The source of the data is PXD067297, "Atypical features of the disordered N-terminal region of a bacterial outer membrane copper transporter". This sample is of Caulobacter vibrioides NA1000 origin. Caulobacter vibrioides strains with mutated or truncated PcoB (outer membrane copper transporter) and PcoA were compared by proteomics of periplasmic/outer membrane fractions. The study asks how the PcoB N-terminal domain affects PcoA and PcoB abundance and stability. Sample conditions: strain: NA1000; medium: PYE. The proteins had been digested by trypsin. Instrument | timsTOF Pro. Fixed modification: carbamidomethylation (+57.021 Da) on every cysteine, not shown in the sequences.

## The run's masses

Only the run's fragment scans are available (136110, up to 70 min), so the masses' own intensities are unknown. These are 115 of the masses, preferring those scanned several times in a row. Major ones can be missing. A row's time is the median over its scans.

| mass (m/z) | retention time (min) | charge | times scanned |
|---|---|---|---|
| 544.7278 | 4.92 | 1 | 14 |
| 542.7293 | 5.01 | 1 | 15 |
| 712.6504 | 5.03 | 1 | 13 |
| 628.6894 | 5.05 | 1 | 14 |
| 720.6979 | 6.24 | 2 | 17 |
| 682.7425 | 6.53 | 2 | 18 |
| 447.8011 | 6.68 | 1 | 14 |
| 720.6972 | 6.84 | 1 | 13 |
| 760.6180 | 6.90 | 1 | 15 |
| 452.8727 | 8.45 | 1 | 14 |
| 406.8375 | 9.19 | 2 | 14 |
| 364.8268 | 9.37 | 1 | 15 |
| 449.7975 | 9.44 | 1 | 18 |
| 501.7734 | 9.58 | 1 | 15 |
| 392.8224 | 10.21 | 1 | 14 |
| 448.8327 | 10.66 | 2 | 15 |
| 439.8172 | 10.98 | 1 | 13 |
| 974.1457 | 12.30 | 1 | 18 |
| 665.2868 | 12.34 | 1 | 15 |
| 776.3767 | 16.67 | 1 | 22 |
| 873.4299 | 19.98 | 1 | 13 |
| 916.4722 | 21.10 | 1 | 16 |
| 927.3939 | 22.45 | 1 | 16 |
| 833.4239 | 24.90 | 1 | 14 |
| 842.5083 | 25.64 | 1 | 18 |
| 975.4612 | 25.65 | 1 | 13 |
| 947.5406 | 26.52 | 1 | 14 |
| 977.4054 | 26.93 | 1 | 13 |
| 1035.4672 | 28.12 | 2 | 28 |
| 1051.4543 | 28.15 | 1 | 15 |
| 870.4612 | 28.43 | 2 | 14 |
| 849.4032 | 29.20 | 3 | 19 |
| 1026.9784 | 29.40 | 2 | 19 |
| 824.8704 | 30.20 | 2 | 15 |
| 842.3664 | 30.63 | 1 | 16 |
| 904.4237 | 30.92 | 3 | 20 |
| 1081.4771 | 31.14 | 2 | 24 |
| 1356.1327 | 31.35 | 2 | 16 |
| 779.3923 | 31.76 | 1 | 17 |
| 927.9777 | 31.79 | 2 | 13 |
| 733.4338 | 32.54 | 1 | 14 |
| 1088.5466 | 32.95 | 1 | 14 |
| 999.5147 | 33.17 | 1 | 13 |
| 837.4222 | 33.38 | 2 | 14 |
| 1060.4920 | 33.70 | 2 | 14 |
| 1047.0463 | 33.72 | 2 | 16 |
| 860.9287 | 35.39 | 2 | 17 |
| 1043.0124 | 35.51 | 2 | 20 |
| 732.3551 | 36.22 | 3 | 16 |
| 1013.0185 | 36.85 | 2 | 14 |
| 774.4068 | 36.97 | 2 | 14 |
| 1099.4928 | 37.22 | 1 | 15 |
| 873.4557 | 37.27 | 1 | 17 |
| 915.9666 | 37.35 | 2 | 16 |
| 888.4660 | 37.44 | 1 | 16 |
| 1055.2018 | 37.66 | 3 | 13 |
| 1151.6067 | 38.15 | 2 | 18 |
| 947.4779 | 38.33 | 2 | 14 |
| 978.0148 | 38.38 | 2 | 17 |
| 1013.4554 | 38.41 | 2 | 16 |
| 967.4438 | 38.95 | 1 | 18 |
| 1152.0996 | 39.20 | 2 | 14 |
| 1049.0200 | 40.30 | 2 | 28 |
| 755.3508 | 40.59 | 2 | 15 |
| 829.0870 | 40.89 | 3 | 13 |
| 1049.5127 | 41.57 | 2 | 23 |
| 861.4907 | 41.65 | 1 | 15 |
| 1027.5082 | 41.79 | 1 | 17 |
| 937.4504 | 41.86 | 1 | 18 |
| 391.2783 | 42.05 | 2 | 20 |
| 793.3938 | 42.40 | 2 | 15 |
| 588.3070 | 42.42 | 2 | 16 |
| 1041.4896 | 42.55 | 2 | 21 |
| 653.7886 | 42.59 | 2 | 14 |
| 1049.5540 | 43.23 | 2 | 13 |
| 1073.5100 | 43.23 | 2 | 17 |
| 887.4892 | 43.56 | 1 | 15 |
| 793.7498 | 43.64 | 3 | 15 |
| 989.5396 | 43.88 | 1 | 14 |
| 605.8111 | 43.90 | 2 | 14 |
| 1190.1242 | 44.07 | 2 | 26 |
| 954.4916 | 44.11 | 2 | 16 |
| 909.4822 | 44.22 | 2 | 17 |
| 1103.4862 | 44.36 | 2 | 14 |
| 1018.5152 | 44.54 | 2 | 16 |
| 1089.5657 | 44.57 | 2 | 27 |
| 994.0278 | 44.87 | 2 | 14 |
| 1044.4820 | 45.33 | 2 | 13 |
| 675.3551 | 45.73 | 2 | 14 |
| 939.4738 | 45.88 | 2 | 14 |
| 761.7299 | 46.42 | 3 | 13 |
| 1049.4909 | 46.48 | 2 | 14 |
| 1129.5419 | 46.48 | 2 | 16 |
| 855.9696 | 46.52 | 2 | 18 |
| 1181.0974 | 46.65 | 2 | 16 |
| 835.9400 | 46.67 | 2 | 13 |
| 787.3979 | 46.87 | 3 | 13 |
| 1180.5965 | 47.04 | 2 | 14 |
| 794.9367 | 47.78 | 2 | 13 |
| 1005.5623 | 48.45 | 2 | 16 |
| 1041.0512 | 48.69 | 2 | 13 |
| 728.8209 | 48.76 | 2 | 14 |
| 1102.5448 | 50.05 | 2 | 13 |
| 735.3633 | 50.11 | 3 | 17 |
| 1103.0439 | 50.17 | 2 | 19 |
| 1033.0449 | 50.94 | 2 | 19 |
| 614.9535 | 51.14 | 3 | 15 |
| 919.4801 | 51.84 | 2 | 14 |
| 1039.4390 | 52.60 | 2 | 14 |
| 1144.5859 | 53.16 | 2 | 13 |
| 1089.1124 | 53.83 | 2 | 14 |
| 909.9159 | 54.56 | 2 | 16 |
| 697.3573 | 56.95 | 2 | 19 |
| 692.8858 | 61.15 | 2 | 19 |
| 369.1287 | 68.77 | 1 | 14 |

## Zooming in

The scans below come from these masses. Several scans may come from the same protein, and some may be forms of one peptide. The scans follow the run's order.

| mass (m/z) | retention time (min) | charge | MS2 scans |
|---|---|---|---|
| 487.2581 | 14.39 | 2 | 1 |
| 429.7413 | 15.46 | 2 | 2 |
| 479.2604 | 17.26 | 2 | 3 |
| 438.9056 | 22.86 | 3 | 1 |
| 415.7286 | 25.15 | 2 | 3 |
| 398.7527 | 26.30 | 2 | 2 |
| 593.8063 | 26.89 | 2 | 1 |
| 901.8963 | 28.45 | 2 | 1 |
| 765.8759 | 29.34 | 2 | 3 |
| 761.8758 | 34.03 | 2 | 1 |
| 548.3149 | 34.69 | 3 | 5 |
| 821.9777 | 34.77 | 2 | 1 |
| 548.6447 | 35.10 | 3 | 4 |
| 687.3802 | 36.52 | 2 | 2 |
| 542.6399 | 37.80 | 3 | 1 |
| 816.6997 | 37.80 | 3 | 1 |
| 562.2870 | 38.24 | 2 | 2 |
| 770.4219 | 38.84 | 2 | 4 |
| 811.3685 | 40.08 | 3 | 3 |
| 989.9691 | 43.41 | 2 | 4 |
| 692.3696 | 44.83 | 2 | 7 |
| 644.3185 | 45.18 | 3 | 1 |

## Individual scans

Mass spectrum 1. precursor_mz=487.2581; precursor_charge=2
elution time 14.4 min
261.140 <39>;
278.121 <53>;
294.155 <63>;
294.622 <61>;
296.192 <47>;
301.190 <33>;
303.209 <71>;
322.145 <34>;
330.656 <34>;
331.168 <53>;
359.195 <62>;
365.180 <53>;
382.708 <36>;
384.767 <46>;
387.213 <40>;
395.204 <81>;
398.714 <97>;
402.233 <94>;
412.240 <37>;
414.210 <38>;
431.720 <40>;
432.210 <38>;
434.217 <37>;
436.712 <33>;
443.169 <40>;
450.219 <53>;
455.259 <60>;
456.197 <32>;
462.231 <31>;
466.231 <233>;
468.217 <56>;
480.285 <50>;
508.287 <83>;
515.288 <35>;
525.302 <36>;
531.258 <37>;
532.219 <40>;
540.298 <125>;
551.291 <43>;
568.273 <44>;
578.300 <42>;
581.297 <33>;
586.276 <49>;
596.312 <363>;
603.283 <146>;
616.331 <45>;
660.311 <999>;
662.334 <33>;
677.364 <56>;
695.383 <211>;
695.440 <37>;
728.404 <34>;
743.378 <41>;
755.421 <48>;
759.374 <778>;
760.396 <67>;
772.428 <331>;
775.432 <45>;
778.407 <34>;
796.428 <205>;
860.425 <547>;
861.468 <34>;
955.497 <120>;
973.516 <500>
Putative IDs: {"LTVGHTM[+15.9949]AK": "confident, 99%"}
Protein: Multicopper oxidase PcoA (CCNA_01015, A0A0H3C598)
Explained peaks:
y(3): 365.180
y(4): 466.231
y(5): 603.283
y(6): 660.311
y(6)(2+): 330.656
y(7): 759.374
y(8): 860.425
b(5): 508.287
b(8)(2+): 414.210
y(4)-CH4SO: 402.233
y(5)-NH3: 586.276
y(6)-CH4SO: 596.312
y(6)-NH3(2+): 322.145
y(7)-CH4SO: 695.383
y(8)-CH4SO: 796.428
b(3)-H2O: 296.192
prec-CH4SO(2+): 455.259
internal VGH: 294.155
internal TVGH: 395.204
internal GHTM[+15.9949]: 443.169

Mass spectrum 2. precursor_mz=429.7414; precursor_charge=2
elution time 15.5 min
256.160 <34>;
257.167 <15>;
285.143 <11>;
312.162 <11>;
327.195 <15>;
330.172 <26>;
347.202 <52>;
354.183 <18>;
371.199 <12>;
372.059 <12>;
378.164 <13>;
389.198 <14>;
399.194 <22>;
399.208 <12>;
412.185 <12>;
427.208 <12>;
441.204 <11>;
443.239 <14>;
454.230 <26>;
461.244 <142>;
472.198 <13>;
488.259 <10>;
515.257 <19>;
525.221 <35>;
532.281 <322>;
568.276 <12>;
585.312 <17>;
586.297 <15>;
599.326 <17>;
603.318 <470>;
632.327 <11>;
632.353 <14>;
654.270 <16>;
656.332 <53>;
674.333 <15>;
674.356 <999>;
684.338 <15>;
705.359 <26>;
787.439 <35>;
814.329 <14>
Putative IDs: {"ALAAANATR": "confident, 99%"}
Protein: N-succinylglutamate 5-semialdehyde dehydrogenase 2 (astD2, Q9A7W2)
Explained peaks:
y(3): 347.202
y(4): 461.244
y(5): 532.281
y(6): 603.318
y(7): 674.356
y(8): 787.439
y(3)-NH3: 330.172
y(5)-NH3: 515.257
y(6)-H2O: 585.312
y(6)-NH3: 586.297

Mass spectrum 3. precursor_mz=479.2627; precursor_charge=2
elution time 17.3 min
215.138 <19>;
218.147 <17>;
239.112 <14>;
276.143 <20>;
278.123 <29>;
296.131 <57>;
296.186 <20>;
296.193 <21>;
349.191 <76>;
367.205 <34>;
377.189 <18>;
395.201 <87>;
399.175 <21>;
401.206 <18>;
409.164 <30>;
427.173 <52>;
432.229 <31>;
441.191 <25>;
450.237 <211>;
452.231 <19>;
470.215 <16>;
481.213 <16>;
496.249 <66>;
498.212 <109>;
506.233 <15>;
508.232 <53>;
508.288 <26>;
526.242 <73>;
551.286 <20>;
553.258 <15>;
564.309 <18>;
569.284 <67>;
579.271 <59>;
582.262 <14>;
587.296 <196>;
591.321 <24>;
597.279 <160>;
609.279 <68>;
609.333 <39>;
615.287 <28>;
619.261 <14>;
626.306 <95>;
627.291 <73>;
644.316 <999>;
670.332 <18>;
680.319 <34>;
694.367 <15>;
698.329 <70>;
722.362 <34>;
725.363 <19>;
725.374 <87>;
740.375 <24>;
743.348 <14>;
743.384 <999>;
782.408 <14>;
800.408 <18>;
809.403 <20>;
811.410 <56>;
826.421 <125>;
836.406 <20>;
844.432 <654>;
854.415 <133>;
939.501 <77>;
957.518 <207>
Relative to scan 1, the neutral mass is about 15.99 Da lighter. Shared peaks include scan 1's b(5). Moved by the same mass: that scan's y(3) to 349.191, y(4) to 450.237, y(5) to 587.296, y(6) to 644.316, y(7) to 743.384.
Putative IDs: {"LTVGHTMAK": "confident, 99%"}
Protein: Multicopper oxidase PcoA (CCNA_01015, A0A0H3C598)
Explained peaks:
y(2): 218.147
y(3): 349.191
y(4): 450.237
y(5): 587.296
y(6): 644.316
y(7): 743.384
y(8): 844.432
b(2): 215.138
b(5): 508.288
b(6): 609.333
b(7): 740.375
b(8): 811.410
y(4)-H2O: 432.229
y(5)-H2O: 569.284
y(6)-H2O: 626.306
y(6)-NH3: 627.291
y(7)-H2O: 725.374
y(8)-H2O: 826.421
b(3)-H2O: 296.193
b(6)-H2O: 591.321
b(7)-H2O: 722.362
prec: 957.518
internal HT: 239.112
internal TVGH: 395.201
internal GHTM: 427.173
internal HTMA: 441.191

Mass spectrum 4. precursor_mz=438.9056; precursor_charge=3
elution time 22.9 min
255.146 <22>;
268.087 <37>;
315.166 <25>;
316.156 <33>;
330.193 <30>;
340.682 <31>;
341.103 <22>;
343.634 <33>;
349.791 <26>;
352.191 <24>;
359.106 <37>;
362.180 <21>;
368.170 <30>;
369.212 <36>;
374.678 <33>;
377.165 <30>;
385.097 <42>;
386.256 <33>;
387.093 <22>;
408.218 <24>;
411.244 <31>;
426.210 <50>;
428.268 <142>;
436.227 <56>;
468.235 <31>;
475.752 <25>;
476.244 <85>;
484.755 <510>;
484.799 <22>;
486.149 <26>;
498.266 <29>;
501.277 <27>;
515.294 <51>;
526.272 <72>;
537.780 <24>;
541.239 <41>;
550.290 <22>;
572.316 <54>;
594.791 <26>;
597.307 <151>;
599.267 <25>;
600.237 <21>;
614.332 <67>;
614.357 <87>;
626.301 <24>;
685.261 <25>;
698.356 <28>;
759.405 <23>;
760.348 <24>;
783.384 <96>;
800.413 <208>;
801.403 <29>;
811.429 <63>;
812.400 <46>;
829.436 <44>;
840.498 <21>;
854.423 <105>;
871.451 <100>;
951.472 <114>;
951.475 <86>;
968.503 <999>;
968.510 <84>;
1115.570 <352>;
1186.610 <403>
Putative IDs: {"KAFPAWADRPR": "confident, 99%"}
Protein: N-succinylglutamate 5-semialdehyde dehydrogenase 2 (astD2, Q9A7W2)
Explained peaks:
y(3): 428.268
y(5): 614.332
y(6): 800.413
y(7): 871.451
y(7)(2+): 436.227
y(8): 968.503
y(8)(2+): 484.755
y(9): 1115.570
y(10): 1186.610
b(5): 515.294
y(2)-NH3: 255.146
y(3)-NH3: 411.244
y(4)-NH3: 526.272
y(5)-NH3: 597.307
y(6)-NH3: 783.384
y(7)-NH3: 854.423
y(8)-NH3: 951.475
y(8)-H2O(2+): 475.752
y(8)-NH3(2+): 476.244
b(5)-NH3: 498.266
internal PAWA: 426.210
internal PAWAD: 541.239

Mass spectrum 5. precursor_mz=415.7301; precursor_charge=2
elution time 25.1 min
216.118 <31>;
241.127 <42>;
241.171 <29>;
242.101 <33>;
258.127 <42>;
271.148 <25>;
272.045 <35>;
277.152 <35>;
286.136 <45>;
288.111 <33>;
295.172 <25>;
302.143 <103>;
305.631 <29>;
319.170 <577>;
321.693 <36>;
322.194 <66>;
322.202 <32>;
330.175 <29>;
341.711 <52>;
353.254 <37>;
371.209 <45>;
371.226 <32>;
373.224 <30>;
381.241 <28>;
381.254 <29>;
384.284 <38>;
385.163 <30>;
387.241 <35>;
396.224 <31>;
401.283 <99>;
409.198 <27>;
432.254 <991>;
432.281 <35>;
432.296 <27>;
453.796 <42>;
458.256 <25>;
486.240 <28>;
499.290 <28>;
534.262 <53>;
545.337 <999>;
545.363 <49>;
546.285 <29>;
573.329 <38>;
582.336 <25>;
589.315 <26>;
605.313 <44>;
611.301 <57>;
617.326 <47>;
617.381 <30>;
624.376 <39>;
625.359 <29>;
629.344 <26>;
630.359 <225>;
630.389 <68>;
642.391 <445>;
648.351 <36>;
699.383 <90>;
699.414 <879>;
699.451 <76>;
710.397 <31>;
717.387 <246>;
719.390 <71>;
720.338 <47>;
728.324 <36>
Putative IDs: {"MGPLISGR": "confident, 99%"}
Protein: N-succinylglutamate 5-semialdehyde dehydrogenase 2 (astD2, Q9A7W2)
Explained peaks:
y(3): 319.170
y(4): 432.254
y(5): 545.337
y(6): 642.391
y(6)(2+): 321.693
y(7): 699.414
y(3)-NH3: 302.143
y(6)-H2O: 624.376
y(6)-NH3: 625.359
a(3): 258.127
internal LISG: 371.226

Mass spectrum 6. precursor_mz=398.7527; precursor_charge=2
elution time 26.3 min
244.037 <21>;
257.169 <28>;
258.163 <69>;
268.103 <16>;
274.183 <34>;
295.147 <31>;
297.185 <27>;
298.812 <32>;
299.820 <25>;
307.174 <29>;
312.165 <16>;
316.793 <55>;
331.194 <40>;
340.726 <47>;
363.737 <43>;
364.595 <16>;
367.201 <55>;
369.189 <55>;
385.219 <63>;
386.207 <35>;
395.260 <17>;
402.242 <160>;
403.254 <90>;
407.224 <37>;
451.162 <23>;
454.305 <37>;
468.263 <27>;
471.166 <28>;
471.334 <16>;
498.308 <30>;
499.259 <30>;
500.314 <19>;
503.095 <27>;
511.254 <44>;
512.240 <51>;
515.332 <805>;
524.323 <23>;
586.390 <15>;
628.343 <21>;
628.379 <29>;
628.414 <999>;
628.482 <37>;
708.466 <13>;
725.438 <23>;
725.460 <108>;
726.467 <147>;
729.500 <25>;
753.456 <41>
Putative IDs: {"APLLQVR": "possible, 60%", "APILQVR": "unlikely, 35%"}
Mass alone cannot separate the I and L versions.
Protein: N-succinylglutamate 5-semialdehyde dehydrogenase 2 (astD2, Q9A7W2) (or a close relative)
Explained peaks, assuming the first:
y(2): 274.183
y(3): 402.242
y(4): 515.332
y(4)(2+): 258.163
y(5): 628.414
y(6): 725.460
b(4): 395.260
y(3)-NH3: 385.219
y(4)-NH3: 498.308

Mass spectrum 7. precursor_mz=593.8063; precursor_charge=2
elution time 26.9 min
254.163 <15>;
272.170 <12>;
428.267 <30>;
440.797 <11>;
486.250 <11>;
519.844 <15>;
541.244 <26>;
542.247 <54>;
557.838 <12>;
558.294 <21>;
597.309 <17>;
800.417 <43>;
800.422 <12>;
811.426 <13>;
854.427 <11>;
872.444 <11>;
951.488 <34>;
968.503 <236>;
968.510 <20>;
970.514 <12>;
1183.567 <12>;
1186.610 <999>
Compared with scan 4, the neutral mass is about 128.10 Da lighter. Recurring here: that scan's y(3), y(6) and y(8).
Putative IDs: {"AFPAWADRPR": "confident, 99%"}
Protein: N-succinylglutamate 5-semialdehyde dehydrogenase 2 (astD2, Q9A7W2)
Explained peaks:
y(2): 272.170
y(3): 428.267
y(6): 800.417
y(8): 968.503
y(9)(2+): 558.294
y(5)-NH3: 597.309
y(7)-NH3: 854.427
y(8)-NH3: 951.488
prec: 1186.610

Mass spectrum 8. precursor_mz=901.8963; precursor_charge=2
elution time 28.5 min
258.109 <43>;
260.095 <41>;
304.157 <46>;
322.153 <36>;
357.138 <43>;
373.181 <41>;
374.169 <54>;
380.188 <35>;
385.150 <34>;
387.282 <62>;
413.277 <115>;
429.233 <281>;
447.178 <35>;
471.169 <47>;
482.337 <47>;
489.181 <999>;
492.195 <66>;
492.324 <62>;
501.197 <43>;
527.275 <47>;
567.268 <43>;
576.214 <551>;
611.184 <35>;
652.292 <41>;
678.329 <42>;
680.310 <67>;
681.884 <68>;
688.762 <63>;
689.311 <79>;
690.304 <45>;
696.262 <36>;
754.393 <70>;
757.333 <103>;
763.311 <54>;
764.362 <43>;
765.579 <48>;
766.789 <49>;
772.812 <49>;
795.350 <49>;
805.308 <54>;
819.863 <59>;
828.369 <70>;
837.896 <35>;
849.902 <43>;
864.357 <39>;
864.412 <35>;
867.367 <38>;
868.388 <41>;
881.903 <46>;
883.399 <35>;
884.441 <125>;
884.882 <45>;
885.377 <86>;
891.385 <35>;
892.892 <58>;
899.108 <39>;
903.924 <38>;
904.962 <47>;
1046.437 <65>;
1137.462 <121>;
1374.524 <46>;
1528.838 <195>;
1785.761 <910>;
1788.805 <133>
Putative IDs: {"QSGTYWWHSHSGLQE": "unlikely, 30%", "something unlisted": "likely, 70%"}
Protein: Multicopper oxidase PcoA (CCNA_01015, A0A0H3C598), if the peptide is right
Explained peaks:
y(7): 757.333
b(4): 374.169
b(8): 1046.437
b(14)(2+): 828.369
y(2)-H2O: 258.109
y(6)-H2O: 652.292
b(4)-NH3: 357.138
b(7)-H2O: 891.385
b(14)-NH3(2+): 819.863
prec-H2O(2+): 892.892

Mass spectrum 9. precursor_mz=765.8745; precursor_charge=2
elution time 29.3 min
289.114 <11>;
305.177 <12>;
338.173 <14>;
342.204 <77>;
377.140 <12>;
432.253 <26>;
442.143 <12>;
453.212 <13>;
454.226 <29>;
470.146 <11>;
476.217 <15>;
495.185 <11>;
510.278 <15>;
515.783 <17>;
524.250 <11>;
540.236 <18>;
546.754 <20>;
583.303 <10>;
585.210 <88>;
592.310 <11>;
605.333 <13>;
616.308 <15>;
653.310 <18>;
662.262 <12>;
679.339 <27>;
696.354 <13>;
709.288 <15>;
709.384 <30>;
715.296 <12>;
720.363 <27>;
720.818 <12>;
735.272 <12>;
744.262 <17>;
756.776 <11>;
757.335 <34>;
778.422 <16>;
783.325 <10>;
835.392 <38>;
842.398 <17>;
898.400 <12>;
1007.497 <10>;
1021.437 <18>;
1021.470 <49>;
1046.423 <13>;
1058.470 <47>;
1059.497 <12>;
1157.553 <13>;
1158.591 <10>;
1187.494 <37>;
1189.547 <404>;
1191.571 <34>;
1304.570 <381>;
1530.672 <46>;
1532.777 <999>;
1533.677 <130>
Putative IDs: {"IIDPAGEDPVAYDR": "confident, 99%"}
Protein: Multicopper oxidase PcoA (CCNA_01015, A0A0H3C598)
Explained peaks:
y(3): 453.212
y(4): 524.250
y(6): 720.363
y(7): 835.392
y(9): 1021.470
y(10)(2+): 546.754
y(11): 1189.547
y(12): 1304.570
b(3): 342.204
b(7): 696.354
b(10): 1007.497

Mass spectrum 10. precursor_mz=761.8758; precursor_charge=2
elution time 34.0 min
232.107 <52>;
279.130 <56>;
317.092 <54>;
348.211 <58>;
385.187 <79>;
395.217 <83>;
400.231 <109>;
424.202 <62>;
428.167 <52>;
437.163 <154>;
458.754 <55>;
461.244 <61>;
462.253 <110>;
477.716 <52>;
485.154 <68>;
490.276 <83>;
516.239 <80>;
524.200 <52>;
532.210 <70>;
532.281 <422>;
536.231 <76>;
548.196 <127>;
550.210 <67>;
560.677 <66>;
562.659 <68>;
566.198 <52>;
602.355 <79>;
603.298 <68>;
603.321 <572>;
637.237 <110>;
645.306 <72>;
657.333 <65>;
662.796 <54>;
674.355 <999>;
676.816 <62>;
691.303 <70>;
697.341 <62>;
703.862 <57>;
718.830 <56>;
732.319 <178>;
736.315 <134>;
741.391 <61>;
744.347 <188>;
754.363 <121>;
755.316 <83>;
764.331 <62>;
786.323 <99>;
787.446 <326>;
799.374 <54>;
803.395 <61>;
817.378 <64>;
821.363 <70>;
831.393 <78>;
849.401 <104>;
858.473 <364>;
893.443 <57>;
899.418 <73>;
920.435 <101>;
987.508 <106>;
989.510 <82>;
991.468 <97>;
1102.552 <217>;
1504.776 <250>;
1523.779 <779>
Against scan 2, this peptide measures about 664.27 Da heavier. The peaks in common include scan 2's y(4), y(5), y(6), y(7) and y(8).
Putative IDs: {"VSSFDEALAAANATR": "confident, 99%"}
Protein: N-succinylglutamate 5-semialdehyde dehydrogenase 2 (astD2, Q9A7W2)
Explained peaks:
y(4): 461.244
y(5): 532.281
y(6): 603.321
y(7): 674.355
y(8): 787.446
y(9): 858.473
y(10): 987.508
y(11): 1102.552
b(5): 536.231
b(7): 736.315
b(8): 849.401
b(9): 920.435
b(10): 991.468
y(7)-NH3: 657.333
b(8)-H2O: 831.393
internal SSFD: 437.163

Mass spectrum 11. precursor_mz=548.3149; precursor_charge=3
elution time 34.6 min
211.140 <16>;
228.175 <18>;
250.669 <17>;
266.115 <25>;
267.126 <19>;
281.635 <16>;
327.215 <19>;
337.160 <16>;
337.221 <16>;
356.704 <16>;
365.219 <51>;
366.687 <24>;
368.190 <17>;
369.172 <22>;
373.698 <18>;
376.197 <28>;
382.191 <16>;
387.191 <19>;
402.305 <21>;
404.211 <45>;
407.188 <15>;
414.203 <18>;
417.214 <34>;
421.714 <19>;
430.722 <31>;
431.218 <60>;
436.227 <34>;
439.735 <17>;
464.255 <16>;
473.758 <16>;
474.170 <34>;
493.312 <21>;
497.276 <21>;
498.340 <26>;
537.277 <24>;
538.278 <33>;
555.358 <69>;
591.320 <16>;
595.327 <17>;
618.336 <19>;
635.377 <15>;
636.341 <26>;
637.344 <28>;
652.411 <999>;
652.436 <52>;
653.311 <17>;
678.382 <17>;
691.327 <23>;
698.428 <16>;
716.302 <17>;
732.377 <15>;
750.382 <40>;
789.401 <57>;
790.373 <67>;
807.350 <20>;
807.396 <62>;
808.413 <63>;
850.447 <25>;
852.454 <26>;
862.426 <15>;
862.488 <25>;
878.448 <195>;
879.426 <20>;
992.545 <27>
Putative IDs: {"AGHAVTVNGAIPGPLIR": "confident, 99%"}
Protein: Multicopper oxidase PcoA (CCNA_01015, A0A0H3C598)
Explained peaks:
y(4): 498.340
y(5): 555.358
y(6): 652.411
b(4): 337.160
b(5): 436.227
b(6): 537.277
b(7): 636.341
b(8): 750.382
b(9): 807.396
b(9)(2+): 404.211
b(10): 878.448
b(10)(2+): 439.735
b(15)(2+): 678.382
y(6)-NH3: 635.377
b(7)-H2O: 618.336
b(8)-H2O: 732.377
b(8)-H2O(2+): 366.687
b(9)-H2O: 789.401
b(9)-NH3: 790.373
b(10)-H2O(2+): 430.722
b(10)-NH3(2+): 431.218
a(10): 850.447
internal IPGP: 365.219

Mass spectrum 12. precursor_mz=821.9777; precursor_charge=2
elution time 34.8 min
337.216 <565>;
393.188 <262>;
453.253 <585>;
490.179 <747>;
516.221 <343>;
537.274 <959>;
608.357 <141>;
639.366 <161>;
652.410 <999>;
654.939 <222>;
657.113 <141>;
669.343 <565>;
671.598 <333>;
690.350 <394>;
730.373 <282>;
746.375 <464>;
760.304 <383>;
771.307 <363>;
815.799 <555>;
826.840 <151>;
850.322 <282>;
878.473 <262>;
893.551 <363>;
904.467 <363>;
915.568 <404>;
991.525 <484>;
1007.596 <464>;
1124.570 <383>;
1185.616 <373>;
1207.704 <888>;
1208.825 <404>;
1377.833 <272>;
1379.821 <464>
Putative IDs: {"AGHAVTVNGAIPGPLIR": "probable, 90%"}
Protein: Multicopper oxidase PcoA (CCNA_01015, A0A0H3C598)
Explained peaks:
y(6): 652.410
y(9): 893.551
y(10): 1007.596
y(12): 1207.704
b(6): 537.274
b(11): 991.525

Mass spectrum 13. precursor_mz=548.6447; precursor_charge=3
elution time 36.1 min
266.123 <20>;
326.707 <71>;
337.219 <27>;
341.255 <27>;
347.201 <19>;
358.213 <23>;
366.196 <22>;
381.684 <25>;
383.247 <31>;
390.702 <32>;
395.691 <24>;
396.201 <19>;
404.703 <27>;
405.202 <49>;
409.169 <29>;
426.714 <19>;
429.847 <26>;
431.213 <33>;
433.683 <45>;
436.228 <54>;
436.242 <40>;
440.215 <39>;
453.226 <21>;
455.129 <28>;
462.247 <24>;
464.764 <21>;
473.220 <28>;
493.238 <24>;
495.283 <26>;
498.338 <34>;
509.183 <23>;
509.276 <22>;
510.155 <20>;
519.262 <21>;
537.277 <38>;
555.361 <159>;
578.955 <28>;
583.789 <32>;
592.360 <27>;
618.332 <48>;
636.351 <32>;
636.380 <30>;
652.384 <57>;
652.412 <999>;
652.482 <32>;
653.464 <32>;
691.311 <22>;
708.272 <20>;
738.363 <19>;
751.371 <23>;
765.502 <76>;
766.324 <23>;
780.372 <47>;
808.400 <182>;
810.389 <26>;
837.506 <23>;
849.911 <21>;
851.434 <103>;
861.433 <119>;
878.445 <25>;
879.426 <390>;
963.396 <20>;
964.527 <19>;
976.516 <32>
Relative to scan 11, this peptide measures about 0.99 Da heavier. Recurring here: scan 11's b(5), b(6), b(7), y(4), y(5) and y(6). Moved by the same mass, divided by the ion's charge: that scan's b(8) to 751.371, b(9) to 808.400, b(9)(2+) to 404.703, b(10) to 879.426.
Putative IDs: {"AGHAVTVN[+0.9840]GAIPGPLIR": "confident, 99%"}
Protein: Multicopper oxidase PcoA (CCNA_01015, A0A0H3C598)
Explained peaks:
y(4): 498.338
y(5): 555.361
y(6): 652.412
y(6)(2+): 326.707
y(7): 765.502
y(7)(2+): 383.247
b(3): 266.123
b(5): 436.228
b(6): 537.277
b(7): 636.351
b(8): 751.371
b(9): 808.400
b(9)(2+): 404.703
b(10): 879.426
b(10)(2+): 440.215
b(6)-H2O: 519.262
b(7)-H2O: 618.332
b(9)-H2O(2+): 395.691
b(10)-H2O: 861.433
b(10)-H2O(2+): 431.213
a(10): 851.434

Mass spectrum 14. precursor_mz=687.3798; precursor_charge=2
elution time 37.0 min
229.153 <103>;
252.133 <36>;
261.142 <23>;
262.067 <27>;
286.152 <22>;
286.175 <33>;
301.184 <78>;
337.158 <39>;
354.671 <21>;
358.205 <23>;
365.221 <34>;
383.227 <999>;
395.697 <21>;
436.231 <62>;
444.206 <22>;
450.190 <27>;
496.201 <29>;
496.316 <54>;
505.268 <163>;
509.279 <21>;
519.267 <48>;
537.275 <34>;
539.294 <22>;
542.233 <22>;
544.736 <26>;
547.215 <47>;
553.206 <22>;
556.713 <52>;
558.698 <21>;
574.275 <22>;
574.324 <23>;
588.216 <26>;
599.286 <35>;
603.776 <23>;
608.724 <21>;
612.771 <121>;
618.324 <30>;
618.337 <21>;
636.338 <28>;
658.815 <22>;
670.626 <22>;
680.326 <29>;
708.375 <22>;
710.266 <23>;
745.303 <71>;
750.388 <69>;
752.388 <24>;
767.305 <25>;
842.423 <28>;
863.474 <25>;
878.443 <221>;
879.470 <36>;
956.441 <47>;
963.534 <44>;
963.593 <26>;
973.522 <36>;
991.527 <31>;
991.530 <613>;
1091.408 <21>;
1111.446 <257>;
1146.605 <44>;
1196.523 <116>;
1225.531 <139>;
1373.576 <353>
Against scan 11, this peptide measures about 269.18 Da lighter. Recurring here: scan 11's b(4), b(5), b(6), b(7), b(8) and b(10). Moved by the same mass: that scan's y(5) to 286.175 (y(3) here), y(6) to 383.227 (y(4) here).
Putative IDs: {"AGHAVTVNGAIPGPL": "confident, 99%"}
Protein: Multicopper oxidase PcoA (CCNA_01015, A0A0H3C598)
Explained peaks:
y(2): 229.153
y(3): 286.175
y(4): 383.227
y(5): 496.316
b(4): 337.158
b(5): 436.231
b(6): 537.275
b(7): 636.338
b(8): 750.388
b(10): 878.443
b(11): 991.530
b(6)-H2O: 519.267
b(7)-H2O: 618.337
b(9)-NH3(2+): 395.697
b(11)-H2O: 973.522
a(6): 509.279
a(11): 963.534
internal PGP: 252.133

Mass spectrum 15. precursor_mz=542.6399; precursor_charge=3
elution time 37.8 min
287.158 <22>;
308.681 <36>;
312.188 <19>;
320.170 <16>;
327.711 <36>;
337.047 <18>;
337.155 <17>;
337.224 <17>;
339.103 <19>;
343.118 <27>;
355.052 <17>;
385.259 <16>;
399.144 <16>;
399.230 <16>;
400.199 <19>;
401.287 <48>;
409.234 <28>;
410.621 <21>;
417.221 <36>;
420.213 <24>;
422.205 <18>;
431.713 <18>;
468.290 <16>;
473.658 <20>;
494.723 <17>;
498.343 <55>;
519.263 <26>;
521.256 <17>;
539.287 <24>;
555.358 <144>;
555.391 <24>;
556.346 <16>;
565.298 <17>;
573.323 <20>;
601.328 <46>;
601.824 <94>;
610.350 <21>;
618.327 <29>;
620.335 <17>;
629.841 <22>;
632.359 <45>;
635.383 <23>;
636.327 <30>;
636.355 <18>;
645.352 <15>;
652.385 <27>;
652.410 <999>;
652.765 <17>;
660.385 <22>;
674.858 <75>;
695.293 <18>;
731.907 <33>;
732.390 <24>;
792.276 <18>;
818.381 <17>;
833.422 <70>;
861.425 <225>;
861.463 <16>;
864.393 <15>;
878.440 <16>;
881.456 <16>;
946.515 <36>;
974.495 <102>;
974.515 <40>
Putative IDs: {"AGHAVTVN[-17.0265]GAIPGPLIR": "unlikely, 35%", "something unlisted": "likely, 65%"}
Protein: Multicopper oxidase PcoA (CCNA_01015, A0A0H3C598), if the peptide is right
Explained peaks:
y(3): 401.287
y(4): 498.343
y(5): 555.358
y(6): 652.410
b(7): 636.355
b(10): 861.425
b(11): 974.515
y(6)-NH3: 635.383
b(6)-H2O: 519.263
b(7)-H2O: 618.327
b(10)-H2O(2+): 422.205
a(11): 946.515

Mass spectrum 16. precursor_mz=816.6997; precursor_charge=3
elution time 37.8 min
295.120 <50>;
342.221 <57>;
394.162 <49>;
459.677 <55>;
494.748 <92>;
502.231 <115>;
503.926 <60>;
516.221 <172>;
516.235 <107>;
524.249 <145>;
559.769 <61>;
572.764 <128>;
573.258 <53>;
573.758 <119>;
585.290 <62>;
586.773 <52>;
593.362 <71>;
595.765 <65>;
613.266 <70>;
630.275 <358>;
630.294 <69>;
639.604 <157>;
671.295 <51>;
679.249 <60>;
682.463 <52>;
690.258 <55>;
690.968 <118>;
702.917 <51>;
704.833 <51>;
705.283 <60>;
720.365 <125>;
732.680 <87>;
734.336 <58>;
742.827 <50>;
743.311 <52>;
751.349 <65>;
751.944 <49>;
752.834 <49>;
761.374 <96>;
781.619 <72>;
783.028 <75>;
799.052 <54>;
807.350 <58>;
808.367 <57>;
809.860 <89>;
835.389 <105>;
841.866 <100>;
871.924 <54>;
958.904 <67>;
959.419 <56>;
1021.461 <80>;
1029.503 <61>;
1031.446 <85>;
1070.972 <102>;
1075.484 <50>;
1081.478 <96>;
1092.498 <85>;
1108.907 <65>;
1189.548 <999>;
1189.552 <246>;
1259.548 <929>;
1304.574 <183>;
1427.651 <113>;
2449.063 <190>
Against scan 9, this peptide measures about 917.34 Da heavier. Recurring here: that scan's y(4), y(6), y(7), y(9), y(11) and y(12). Shifted by that mass: that scan's b(3) to 1259.548 (b(11) here).
Putative IDs: {"QM[+15.9949]GHYGPMIIDPAGEDPVAYDR": "probable, 90%", "QMGHYGPM[+15.9949]IIDPAGEDPVAYDR": "unlikely, 10%"}
The site of the modification is ambiguous.
Protein: Multicopper oxidase PcoA (CCNA_01015, A0A0H3C598)
Explained peaks, assuming the first:
y(4): 524.249
y(6): 720.365
y(7): 835.389
y(9): 1021.461
y(10): 1092.498
y(11): 1189.548
y(12): 1304.574
b(6): 690.258
b(7)(2+): 394.162
b(8)(2+): 459.677
b(9): 1031.446
b(9)(2+): 516.221
b(10)(2+): 572.764
b(11): 1259.548
b(11)(2+): 630.275
b(13): 1427.651
b(14)(2+): 742.827
b(15)(2+): 807.350
y(9)-H2O(2+): 502.231
y(10)-NH3: 1075.484
y(11)-NH3(2+): 586.773
b(14)-NH3(2+): 734.336
b(20)-H2O(2+): 1070.972

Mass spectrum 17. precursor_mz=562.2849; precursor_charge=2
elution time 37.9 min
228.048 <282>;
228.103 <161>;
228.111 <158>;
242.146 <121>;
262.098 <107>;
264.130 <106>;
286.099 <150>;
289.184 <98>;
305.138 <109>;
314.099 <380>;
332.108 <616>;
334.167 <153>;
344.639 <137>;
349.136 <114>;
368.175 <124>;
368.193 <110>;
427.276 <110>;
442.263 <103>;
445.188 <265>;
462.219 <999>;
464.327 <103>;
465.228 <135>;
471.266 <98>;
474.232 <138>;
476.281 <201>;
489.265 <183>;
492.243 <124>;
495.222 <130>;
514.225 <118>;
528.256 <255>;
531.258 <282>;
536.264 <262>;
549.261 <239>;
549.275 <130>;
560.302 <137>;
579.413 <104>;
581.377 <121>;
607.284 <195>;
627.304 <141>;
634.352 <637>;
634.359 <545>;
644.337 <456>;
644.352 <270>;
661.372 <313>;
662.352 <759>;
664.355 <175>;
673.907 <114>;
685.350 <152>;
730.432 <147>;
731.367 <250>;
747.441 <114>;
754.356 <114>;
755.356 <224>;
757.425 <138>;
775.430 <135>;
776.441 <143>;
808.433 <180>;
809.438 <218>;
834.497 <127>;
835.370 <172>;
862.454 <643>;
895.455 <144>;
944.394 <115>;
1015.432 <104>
Putative IDs: {"YGLSAGLISNE": "confident, 99%"}
Protein: N-succinylglutamate 5-semialdehyde dehydrogenase 2 (astD2, Q9A7W2)
Explained peaks:
y(2): 262.098
y(3): 349.136
y(4): 462.219
b(5): 492.243
b(6): 549.261
b(7): 662.352
b(8): 775.430
b(9): 862.454
y(3)-NH3: 332.108
y(4)-NH3: 445.188
y(7)-H2O: 685.350
b(5)-H2O: 474.232
b(6)-H2O: 531.258
b(7)-H2O: 644.337
b(8)-H2O: 757.425
a(7): 634.352
a(8): 747.441

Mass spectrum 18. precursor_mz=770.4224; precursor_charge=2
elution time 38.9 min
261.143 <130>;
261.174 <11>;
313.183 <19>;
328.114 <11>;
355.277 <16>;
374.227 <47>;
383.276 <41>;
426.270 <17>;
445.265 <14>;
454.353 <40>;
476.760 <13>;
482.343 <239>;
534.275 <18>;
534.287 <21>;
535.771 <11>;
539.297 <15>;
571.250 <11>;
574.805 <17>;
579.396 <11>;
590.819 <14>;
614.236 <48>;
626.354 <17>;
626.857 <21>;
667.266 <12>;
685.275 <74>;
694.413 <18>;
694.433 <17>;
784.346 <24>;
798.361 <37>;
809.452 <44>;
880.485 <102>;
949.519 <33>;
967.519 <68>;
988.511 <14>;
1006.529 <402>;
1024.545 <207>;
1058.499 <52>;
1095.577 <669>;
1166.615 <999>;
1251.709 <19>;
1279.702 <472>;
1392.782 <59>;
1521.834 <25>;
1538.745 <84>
Putative IDs: {"RLIVPDDASGAAIIE": "confident, 99%"}
Protein: N-succinylglutamate 5-semialdehyde dehydrogenase 2 (astD2, Q9A7W2)
Explained peaks:
y(2): 261.143
y(3): 374.227
y(4): 445.265
y(11): 1058.499
b(3): 383.276
b(4): 482.343
b(5): 579.396
b(7): 809.452
b(8): 880.485
b(9): 967.519
b(10): 1024.545
b(11): 1095.577
b(12): 1166.615
b(13): 1279.702
b(14): 1392.782
b(10)-H2O: 1006.529
b(12)-H2O(2+): 574.805
a(3): 355.277
a(13): 1251.709
internal PDD: 328.114

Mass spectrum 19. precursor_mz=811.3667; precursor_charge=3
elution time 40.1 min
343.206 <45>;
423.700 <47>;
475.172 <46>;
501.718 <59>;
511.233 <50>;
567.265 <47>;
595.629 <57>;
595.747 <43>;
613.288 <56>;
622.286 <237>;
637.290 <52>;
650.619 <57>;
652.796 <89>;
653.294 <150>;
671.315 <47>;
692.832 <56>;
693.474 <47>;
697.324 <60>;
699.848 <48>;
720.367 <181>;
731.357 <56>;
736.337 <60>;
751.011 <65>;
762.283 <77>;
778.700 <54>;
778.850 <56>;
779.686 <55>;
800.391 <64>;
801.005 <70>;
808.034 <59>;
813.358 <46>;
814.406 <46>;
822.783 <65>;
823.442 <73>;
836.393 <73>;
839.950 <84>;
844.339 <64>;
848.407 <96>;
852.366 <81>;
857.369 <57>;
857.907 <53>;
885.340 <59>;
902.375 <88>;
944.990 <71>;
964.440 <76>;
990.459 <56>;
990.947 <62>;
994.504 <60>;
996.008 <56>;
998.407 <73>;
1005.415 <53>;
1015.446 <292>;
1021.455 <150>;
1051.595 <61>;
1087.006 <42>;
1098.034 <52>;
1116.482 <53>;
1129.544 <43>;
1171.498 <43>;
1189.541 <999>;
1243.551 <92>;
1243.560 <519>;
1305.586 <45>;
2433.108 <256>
Compared with scan 16, this peptide measures about 16.00 Da lighter. The peaks in common include scan 16's y(6), y(9) and y(11). Moved by the same mass, divided by the ion's charge: scan 16's b(9) to 1015.446, b(11) to 1243.560, b(11)(2+) to 622.286.
Putative IDs: {"QMGHYGPMIIDPAGEDPVAYDR": "probable, 90%"}
Protein: Multicopper oxidase PcoA (CCNA_01015, A0A0H3C598)
Explained peaks:
y(6): 720.367
y(8): 964.440
y(9): 1021.455
y(9)(2+): 511.233
y(11): 1189.541
y(12)(2+): 652.796
y(20)(2+): 1087.006
b(8): 902.375
b(9): 1015.446
b(11): 1243.560
b(11)(2+): 622.286
b(19)(2+): 990.459
b(8)-NH3: 885.340
b(9)-NH3: 998.407
b(11)-H2O(2+): 613.288
b(13)-H2O(2+): 697.324

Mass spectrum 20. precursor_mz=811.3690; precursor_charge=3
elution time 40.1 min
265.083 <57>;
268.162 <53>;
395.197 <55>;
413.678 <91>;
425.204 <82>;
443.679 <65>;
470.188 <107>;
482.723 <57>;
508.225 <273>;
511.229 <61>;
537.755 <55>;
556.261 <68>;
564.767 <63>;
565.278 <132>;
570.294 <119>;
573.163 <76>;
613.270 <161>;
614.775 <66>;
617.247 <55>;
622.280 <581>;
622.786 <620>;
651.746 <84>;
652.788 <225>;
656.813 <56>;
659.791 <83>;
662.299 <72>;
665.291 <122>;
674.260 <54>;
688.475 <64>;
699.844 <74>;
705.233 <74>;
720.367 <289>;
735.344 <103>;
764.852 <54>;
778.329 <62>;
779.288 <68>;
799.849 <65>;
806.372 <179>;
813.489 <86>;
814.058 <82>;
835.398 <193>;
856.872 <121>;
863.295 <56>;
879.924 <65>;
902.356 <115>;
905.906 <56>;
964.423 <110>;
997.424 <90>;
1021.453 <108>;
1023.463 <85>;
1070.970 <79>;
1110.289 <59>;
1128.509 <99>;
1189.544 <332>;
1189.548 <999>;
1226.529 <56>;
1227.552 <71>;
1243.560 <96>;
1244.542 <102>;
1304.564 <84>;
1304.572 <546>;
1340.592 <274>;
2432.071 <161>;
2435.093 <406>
The same precursor as scan 19 and at about the same time. Shared peaks include that scan's b(11), b(11)(2+), y(6), y(8), y(9), y(9)(2+), y(11) and y(12)(2+).
Putative IDs: {"QMGHYGPMIIDPAGEDPVAYDR": "confident, 99%"}
Protein: Multicopper oxidase PcoA (CCNA_01015, A0A0H3C598)
Explained peaks:
y(6): 720.367
y(7): 835.398
y(8): 964.423
y(8)(2+): 482.723
y(9): 1021.453
y(9)(2+): 511.229
y(11): 1189.548
y(12): 1304.572
y(12)(2+): 652.788
y(16)(2+): 879.924
b(5): 617.247
b(6): 674.260
b(8): 902.356
b(9)(2+): 508.225
b(10): 1128.509
b(10)(2+): 564.767
b(11): 1243.560
b(11)(2+): 622.280
b(12): 1340.592
b(16)(2+): 856.872
y(10)-H2O(2+): 537.755
b(9)-H2O: 997.424
b(10)-NH3(2+): 556.261
b(11)-NH3: 1226.529
b(11)-H2O(2+): 613.270
b(12)-NH3(2+): 662.299
internal PVA: 268.162
internal PAGED: 470.188
internal PMIID: 570.294
b(11)(2+)+i: 622.786

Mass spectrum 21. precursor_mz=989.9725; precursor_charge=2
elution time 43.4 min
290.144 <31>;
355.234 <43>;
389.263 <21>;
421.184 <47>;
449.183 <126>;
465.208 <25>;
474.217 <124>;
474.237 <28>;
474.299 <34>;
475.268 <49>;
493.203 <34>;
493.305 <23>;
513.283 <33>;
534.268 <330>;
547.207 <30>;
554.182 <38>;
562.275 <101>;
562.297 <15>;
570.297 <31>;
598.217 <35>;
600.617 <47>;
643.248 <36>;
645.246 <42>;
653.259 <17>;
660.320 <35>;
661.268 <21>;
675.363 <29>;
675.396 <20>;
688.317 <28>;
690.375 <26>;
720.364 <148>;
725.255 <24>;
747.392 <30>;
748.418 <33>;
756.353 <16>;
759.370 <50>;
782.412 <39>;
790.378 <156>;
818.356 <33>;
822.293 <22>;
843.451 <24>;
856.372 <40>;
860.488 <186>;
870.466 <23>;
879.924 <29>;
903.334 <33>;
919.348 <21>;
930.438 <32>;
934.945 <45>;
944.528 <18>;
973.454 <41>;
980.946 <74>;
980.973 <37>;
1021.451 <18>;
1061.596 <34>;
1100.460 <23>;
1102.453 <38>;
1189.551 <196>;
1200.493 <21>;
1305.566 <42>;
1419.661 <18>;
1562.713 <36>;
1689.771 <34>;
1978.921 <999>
Against scan 9, the neutral mass is about 448.20 Da heavier. Recurring here: that scan's y(6), y(9) and y(11).
Putative IDs: {"YGPMIIDPAGEDPVAYDR": "likely, 75%", "something unlisted": "unlikely, 25%"}
Protein: Multicopper oxidase PcoA (CCNA_01015, A0A0H3C598), if the peptide is right
Explained peaks:
y(2): 290.144
y(6): 720.364
y(9): 1021.451
y(11): 1189.551
y(16)(2+): 879.924
b(4): 449.183
b(5): 562.275
b(6): 675.363
b(7): 790.378
b(16): 1689.771
y(7)-NH3: 818.356
a(5): 534.268
prec-H2O(2+): 980.946
prec: 1978.921
internal PMIID: 570.297

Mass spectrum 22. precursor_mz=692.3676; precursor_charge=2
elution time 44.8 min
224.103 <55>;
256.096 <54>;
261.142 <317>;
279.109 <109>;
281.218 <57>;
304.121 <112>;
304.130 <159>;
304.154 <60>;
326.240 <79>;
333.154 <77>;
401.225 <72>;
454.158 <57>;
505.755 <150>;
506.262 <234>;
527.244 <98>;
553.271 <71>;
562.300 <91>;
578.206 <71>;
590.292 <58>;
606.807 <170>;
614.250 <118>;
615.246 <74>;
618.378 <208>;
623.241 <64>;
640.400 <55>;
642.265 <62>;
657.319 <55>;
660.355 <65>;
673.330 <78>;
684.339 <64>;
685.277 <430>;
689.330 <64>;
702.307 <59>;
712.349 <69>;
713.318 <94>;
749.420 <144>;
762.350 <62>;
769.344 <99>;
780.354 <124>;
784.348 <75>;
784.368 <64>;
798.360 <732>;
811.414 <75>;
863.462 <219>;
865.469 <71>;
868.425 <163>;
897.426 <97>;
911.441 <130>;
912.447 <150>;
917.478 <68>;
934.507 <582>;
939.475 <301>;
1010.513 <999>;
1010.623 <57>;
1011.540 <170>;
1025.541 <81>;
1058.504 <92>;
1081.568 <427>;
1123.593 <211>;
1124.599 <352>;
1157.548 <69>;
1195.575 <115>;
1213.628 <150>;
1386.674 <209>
Compared with scan 18, this peptide measures about 156.11 Da lighter. The peaks in common include that scan's y(2) and y(11). Shifted by that mass: scan 18's b(4) to 326.240 (b(3) here), b(9) to 811.414 (b(8) here), b(10) to 868.425 (b(9) here), b(11) to 939.475 (b(10) here), b(12) to 1010.513 (b(11) here).
Putative IDs: {"LIVPDDASGAAIIE": "confident, 99%"}
Protein: N-succinylglutamate 5-semialdehyde dehydrogenase 2 (astD2, Q9A7W2)
Explained peaks:
y(2): 261.142
y(7): 660.355
y(11): 1058.504
y(12): 1157.548
b(3): 326.240
b(8): 811.414
b(9): 868.425
b(10): 939.475
b(11): 1010.513
b(12): 1123.593

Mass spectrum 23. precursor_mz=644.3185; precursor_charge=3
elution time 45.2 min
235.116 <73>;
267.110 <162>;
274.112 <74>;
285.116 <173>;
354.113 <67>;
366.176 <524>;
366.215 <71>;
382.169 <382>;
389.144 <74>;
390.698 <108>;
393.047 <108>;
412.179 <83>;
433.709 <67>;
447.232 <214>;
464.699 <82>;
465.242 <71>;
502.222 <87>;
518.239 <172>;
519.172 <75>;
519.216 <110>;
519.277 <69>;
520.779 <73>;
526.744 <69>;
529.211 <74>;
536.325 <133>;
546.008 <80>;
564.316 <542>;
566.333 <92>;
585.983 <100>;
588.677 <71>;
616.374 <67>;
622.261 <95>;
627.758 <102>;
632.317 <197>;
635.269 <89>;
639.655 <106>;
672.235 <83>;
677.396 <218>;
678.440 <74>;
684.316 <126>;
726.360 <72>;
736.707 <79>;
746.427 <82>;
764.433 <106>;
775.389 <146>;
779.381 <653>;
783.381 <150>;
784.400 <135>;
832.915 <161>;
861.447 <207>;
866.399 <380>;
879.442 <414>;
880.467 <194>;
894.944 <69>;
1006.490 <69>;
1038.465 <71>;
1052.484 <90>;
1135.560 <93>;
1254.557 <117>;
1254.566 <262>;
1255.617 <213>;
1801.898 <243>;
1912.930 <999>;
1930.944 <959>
Putative IDs: {"EHVVVLSDWSFLHPHE": "confident, 99%"}
Protein: Multicopper oxidase PcoA (CCNA_01015, A0A0H3C598)
Explained peaks:
y(2): 285.116
y(3): 382.169
y(5): 632.317
y(6): 779.381
y(7): 866.399
y(7)(2+): 433.709
y(8): 1052.484
y(8)(2+): 526.744
y(10): 1254.557
y(11)(2+): 684.316
y(13)(2+): 783.381
y(14)(2+): 832.915
y(15): 1801.898
b(2): 267.110
b(3): 366.176
b(4): 465.242
b(5): 564.316
b(6): 677.396
b(7): 764.433
b(8): 879.442
b(13)(2+): 775.389
b(4)-H2O: 447.232
b(7)-H2O: 746.427
b(8)-H2O: 861.447
prec: 1930.944
internal HP: 235.116
internal SDW: 389.144

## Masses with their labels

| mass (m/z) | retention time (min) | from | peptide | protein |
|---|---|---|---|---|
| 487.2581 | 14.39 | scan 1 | LTVGHTM[+15.9949]AK | Multicopper oxidase PcoA (A0A0H3C598) |
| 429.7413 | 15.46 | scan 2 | ALAAANATR | astD2 |
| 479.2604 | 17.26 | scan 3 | LTVGHTMAK | Multicopper oxidase PcoA (A0A0H3C598) |
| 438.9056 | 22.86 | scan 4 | KAFPAWADRPR | astD2 |
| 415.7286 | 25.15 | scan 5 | MGPLISGR | astD2 |
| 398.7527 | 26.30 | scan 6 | APLLQVR (I or L uncertain) | astD2 (or a close relative) |
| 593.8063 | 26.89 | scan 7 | AFPAWADRPR | astD2 |
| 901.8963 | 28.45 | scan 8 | QSGTYWWHSHSGLQE (only a guess) | Multicopper oxidase PcoA (A0A0H3C598), if the peptide is right |
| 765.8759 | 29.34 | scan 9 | IIDPAGEDPVAYDR | Multicopper oxidase PcoA (A0A0H3C598) |
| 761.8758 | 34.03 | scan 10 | VSSFDEALAAANATR | astD2 |
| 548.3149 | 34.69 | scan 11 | AGHAVTVNGAIPGPLIR | Multicopper oxidase PcoA (A0A0H3C598) |
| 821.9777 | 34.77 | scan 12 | AGHAVTVNGAIPGPLIR | Multicopper oxidase PcoA (A0A0H3C598) |
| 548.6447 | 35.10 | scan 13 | AGHAVTVN[+0.9840]GAIPGPLIR | Multicopper oxidase PcoA (A0A0H3C598) |
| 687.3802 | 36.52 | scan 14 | AGHAVTVNGAIPGPL | Multicopper oxidase PcoA (A0A0H3C598) |
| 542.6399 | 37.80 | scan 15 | AGHAVTVN[-17.0265]GAIPGPLIR (only a guess) | Multicopper oxidase PcoA (A0A0H3C598), if the peptide is right |
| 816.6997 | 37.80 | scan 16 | QM[+15.9949]GHYGPMIIDPAGEDPVAYDR (site uncertain) | Multicopper oxidase PcoA (A0A0H3C598) |
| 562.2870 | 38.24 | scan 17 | YGLSAGLISNE | astD2 |
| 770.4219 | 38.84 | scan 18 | RLIVPDDASGAAIIE | astD2 |
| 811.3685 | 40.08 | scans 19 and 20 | QMGHYGPMIIDPAGEDPVAYDR | Multicopper oxidase PcoA (A0A0H3C598) |
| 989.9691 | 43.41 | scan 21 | YGPMIIDPAGEDPVAYDR (uncertain) | Multicopper oxidase PcoA (A0A0H3C598), if the peptide is right |
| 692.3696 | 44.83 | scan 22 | LIVPDDASGAAIIE | astD2 |
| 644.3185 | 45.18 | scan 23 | EHVVVLSDWSFLHPHE | Multicopper oxidase PcoA (A0A0H3C598) |

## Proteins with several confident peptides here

- Scans 1, 3, 9, 11, 12, 13, 14, 16, 19, 20 and 23: 6 peptides of Multicopper oxidase PcoA (CCNA_01015, A0A0H3C598). These scans cover residues 46-54, 59-75 and 147-184 of its 561 residues. Scans 8, 15 and 21 may belong here too.
- Scans 2, 4, 5, 6, 7, 10, 17, 18 and 22: 9 peptides of N-succinylglutamate 5-semialdehyde dehydrogenase 2 (astD2, Q9A7W2). These scans cover residues 50-60, 284-298, 320-327, 377-383 and 385-410 of its 485 residues. 1 of the peptides could also come from a close relative.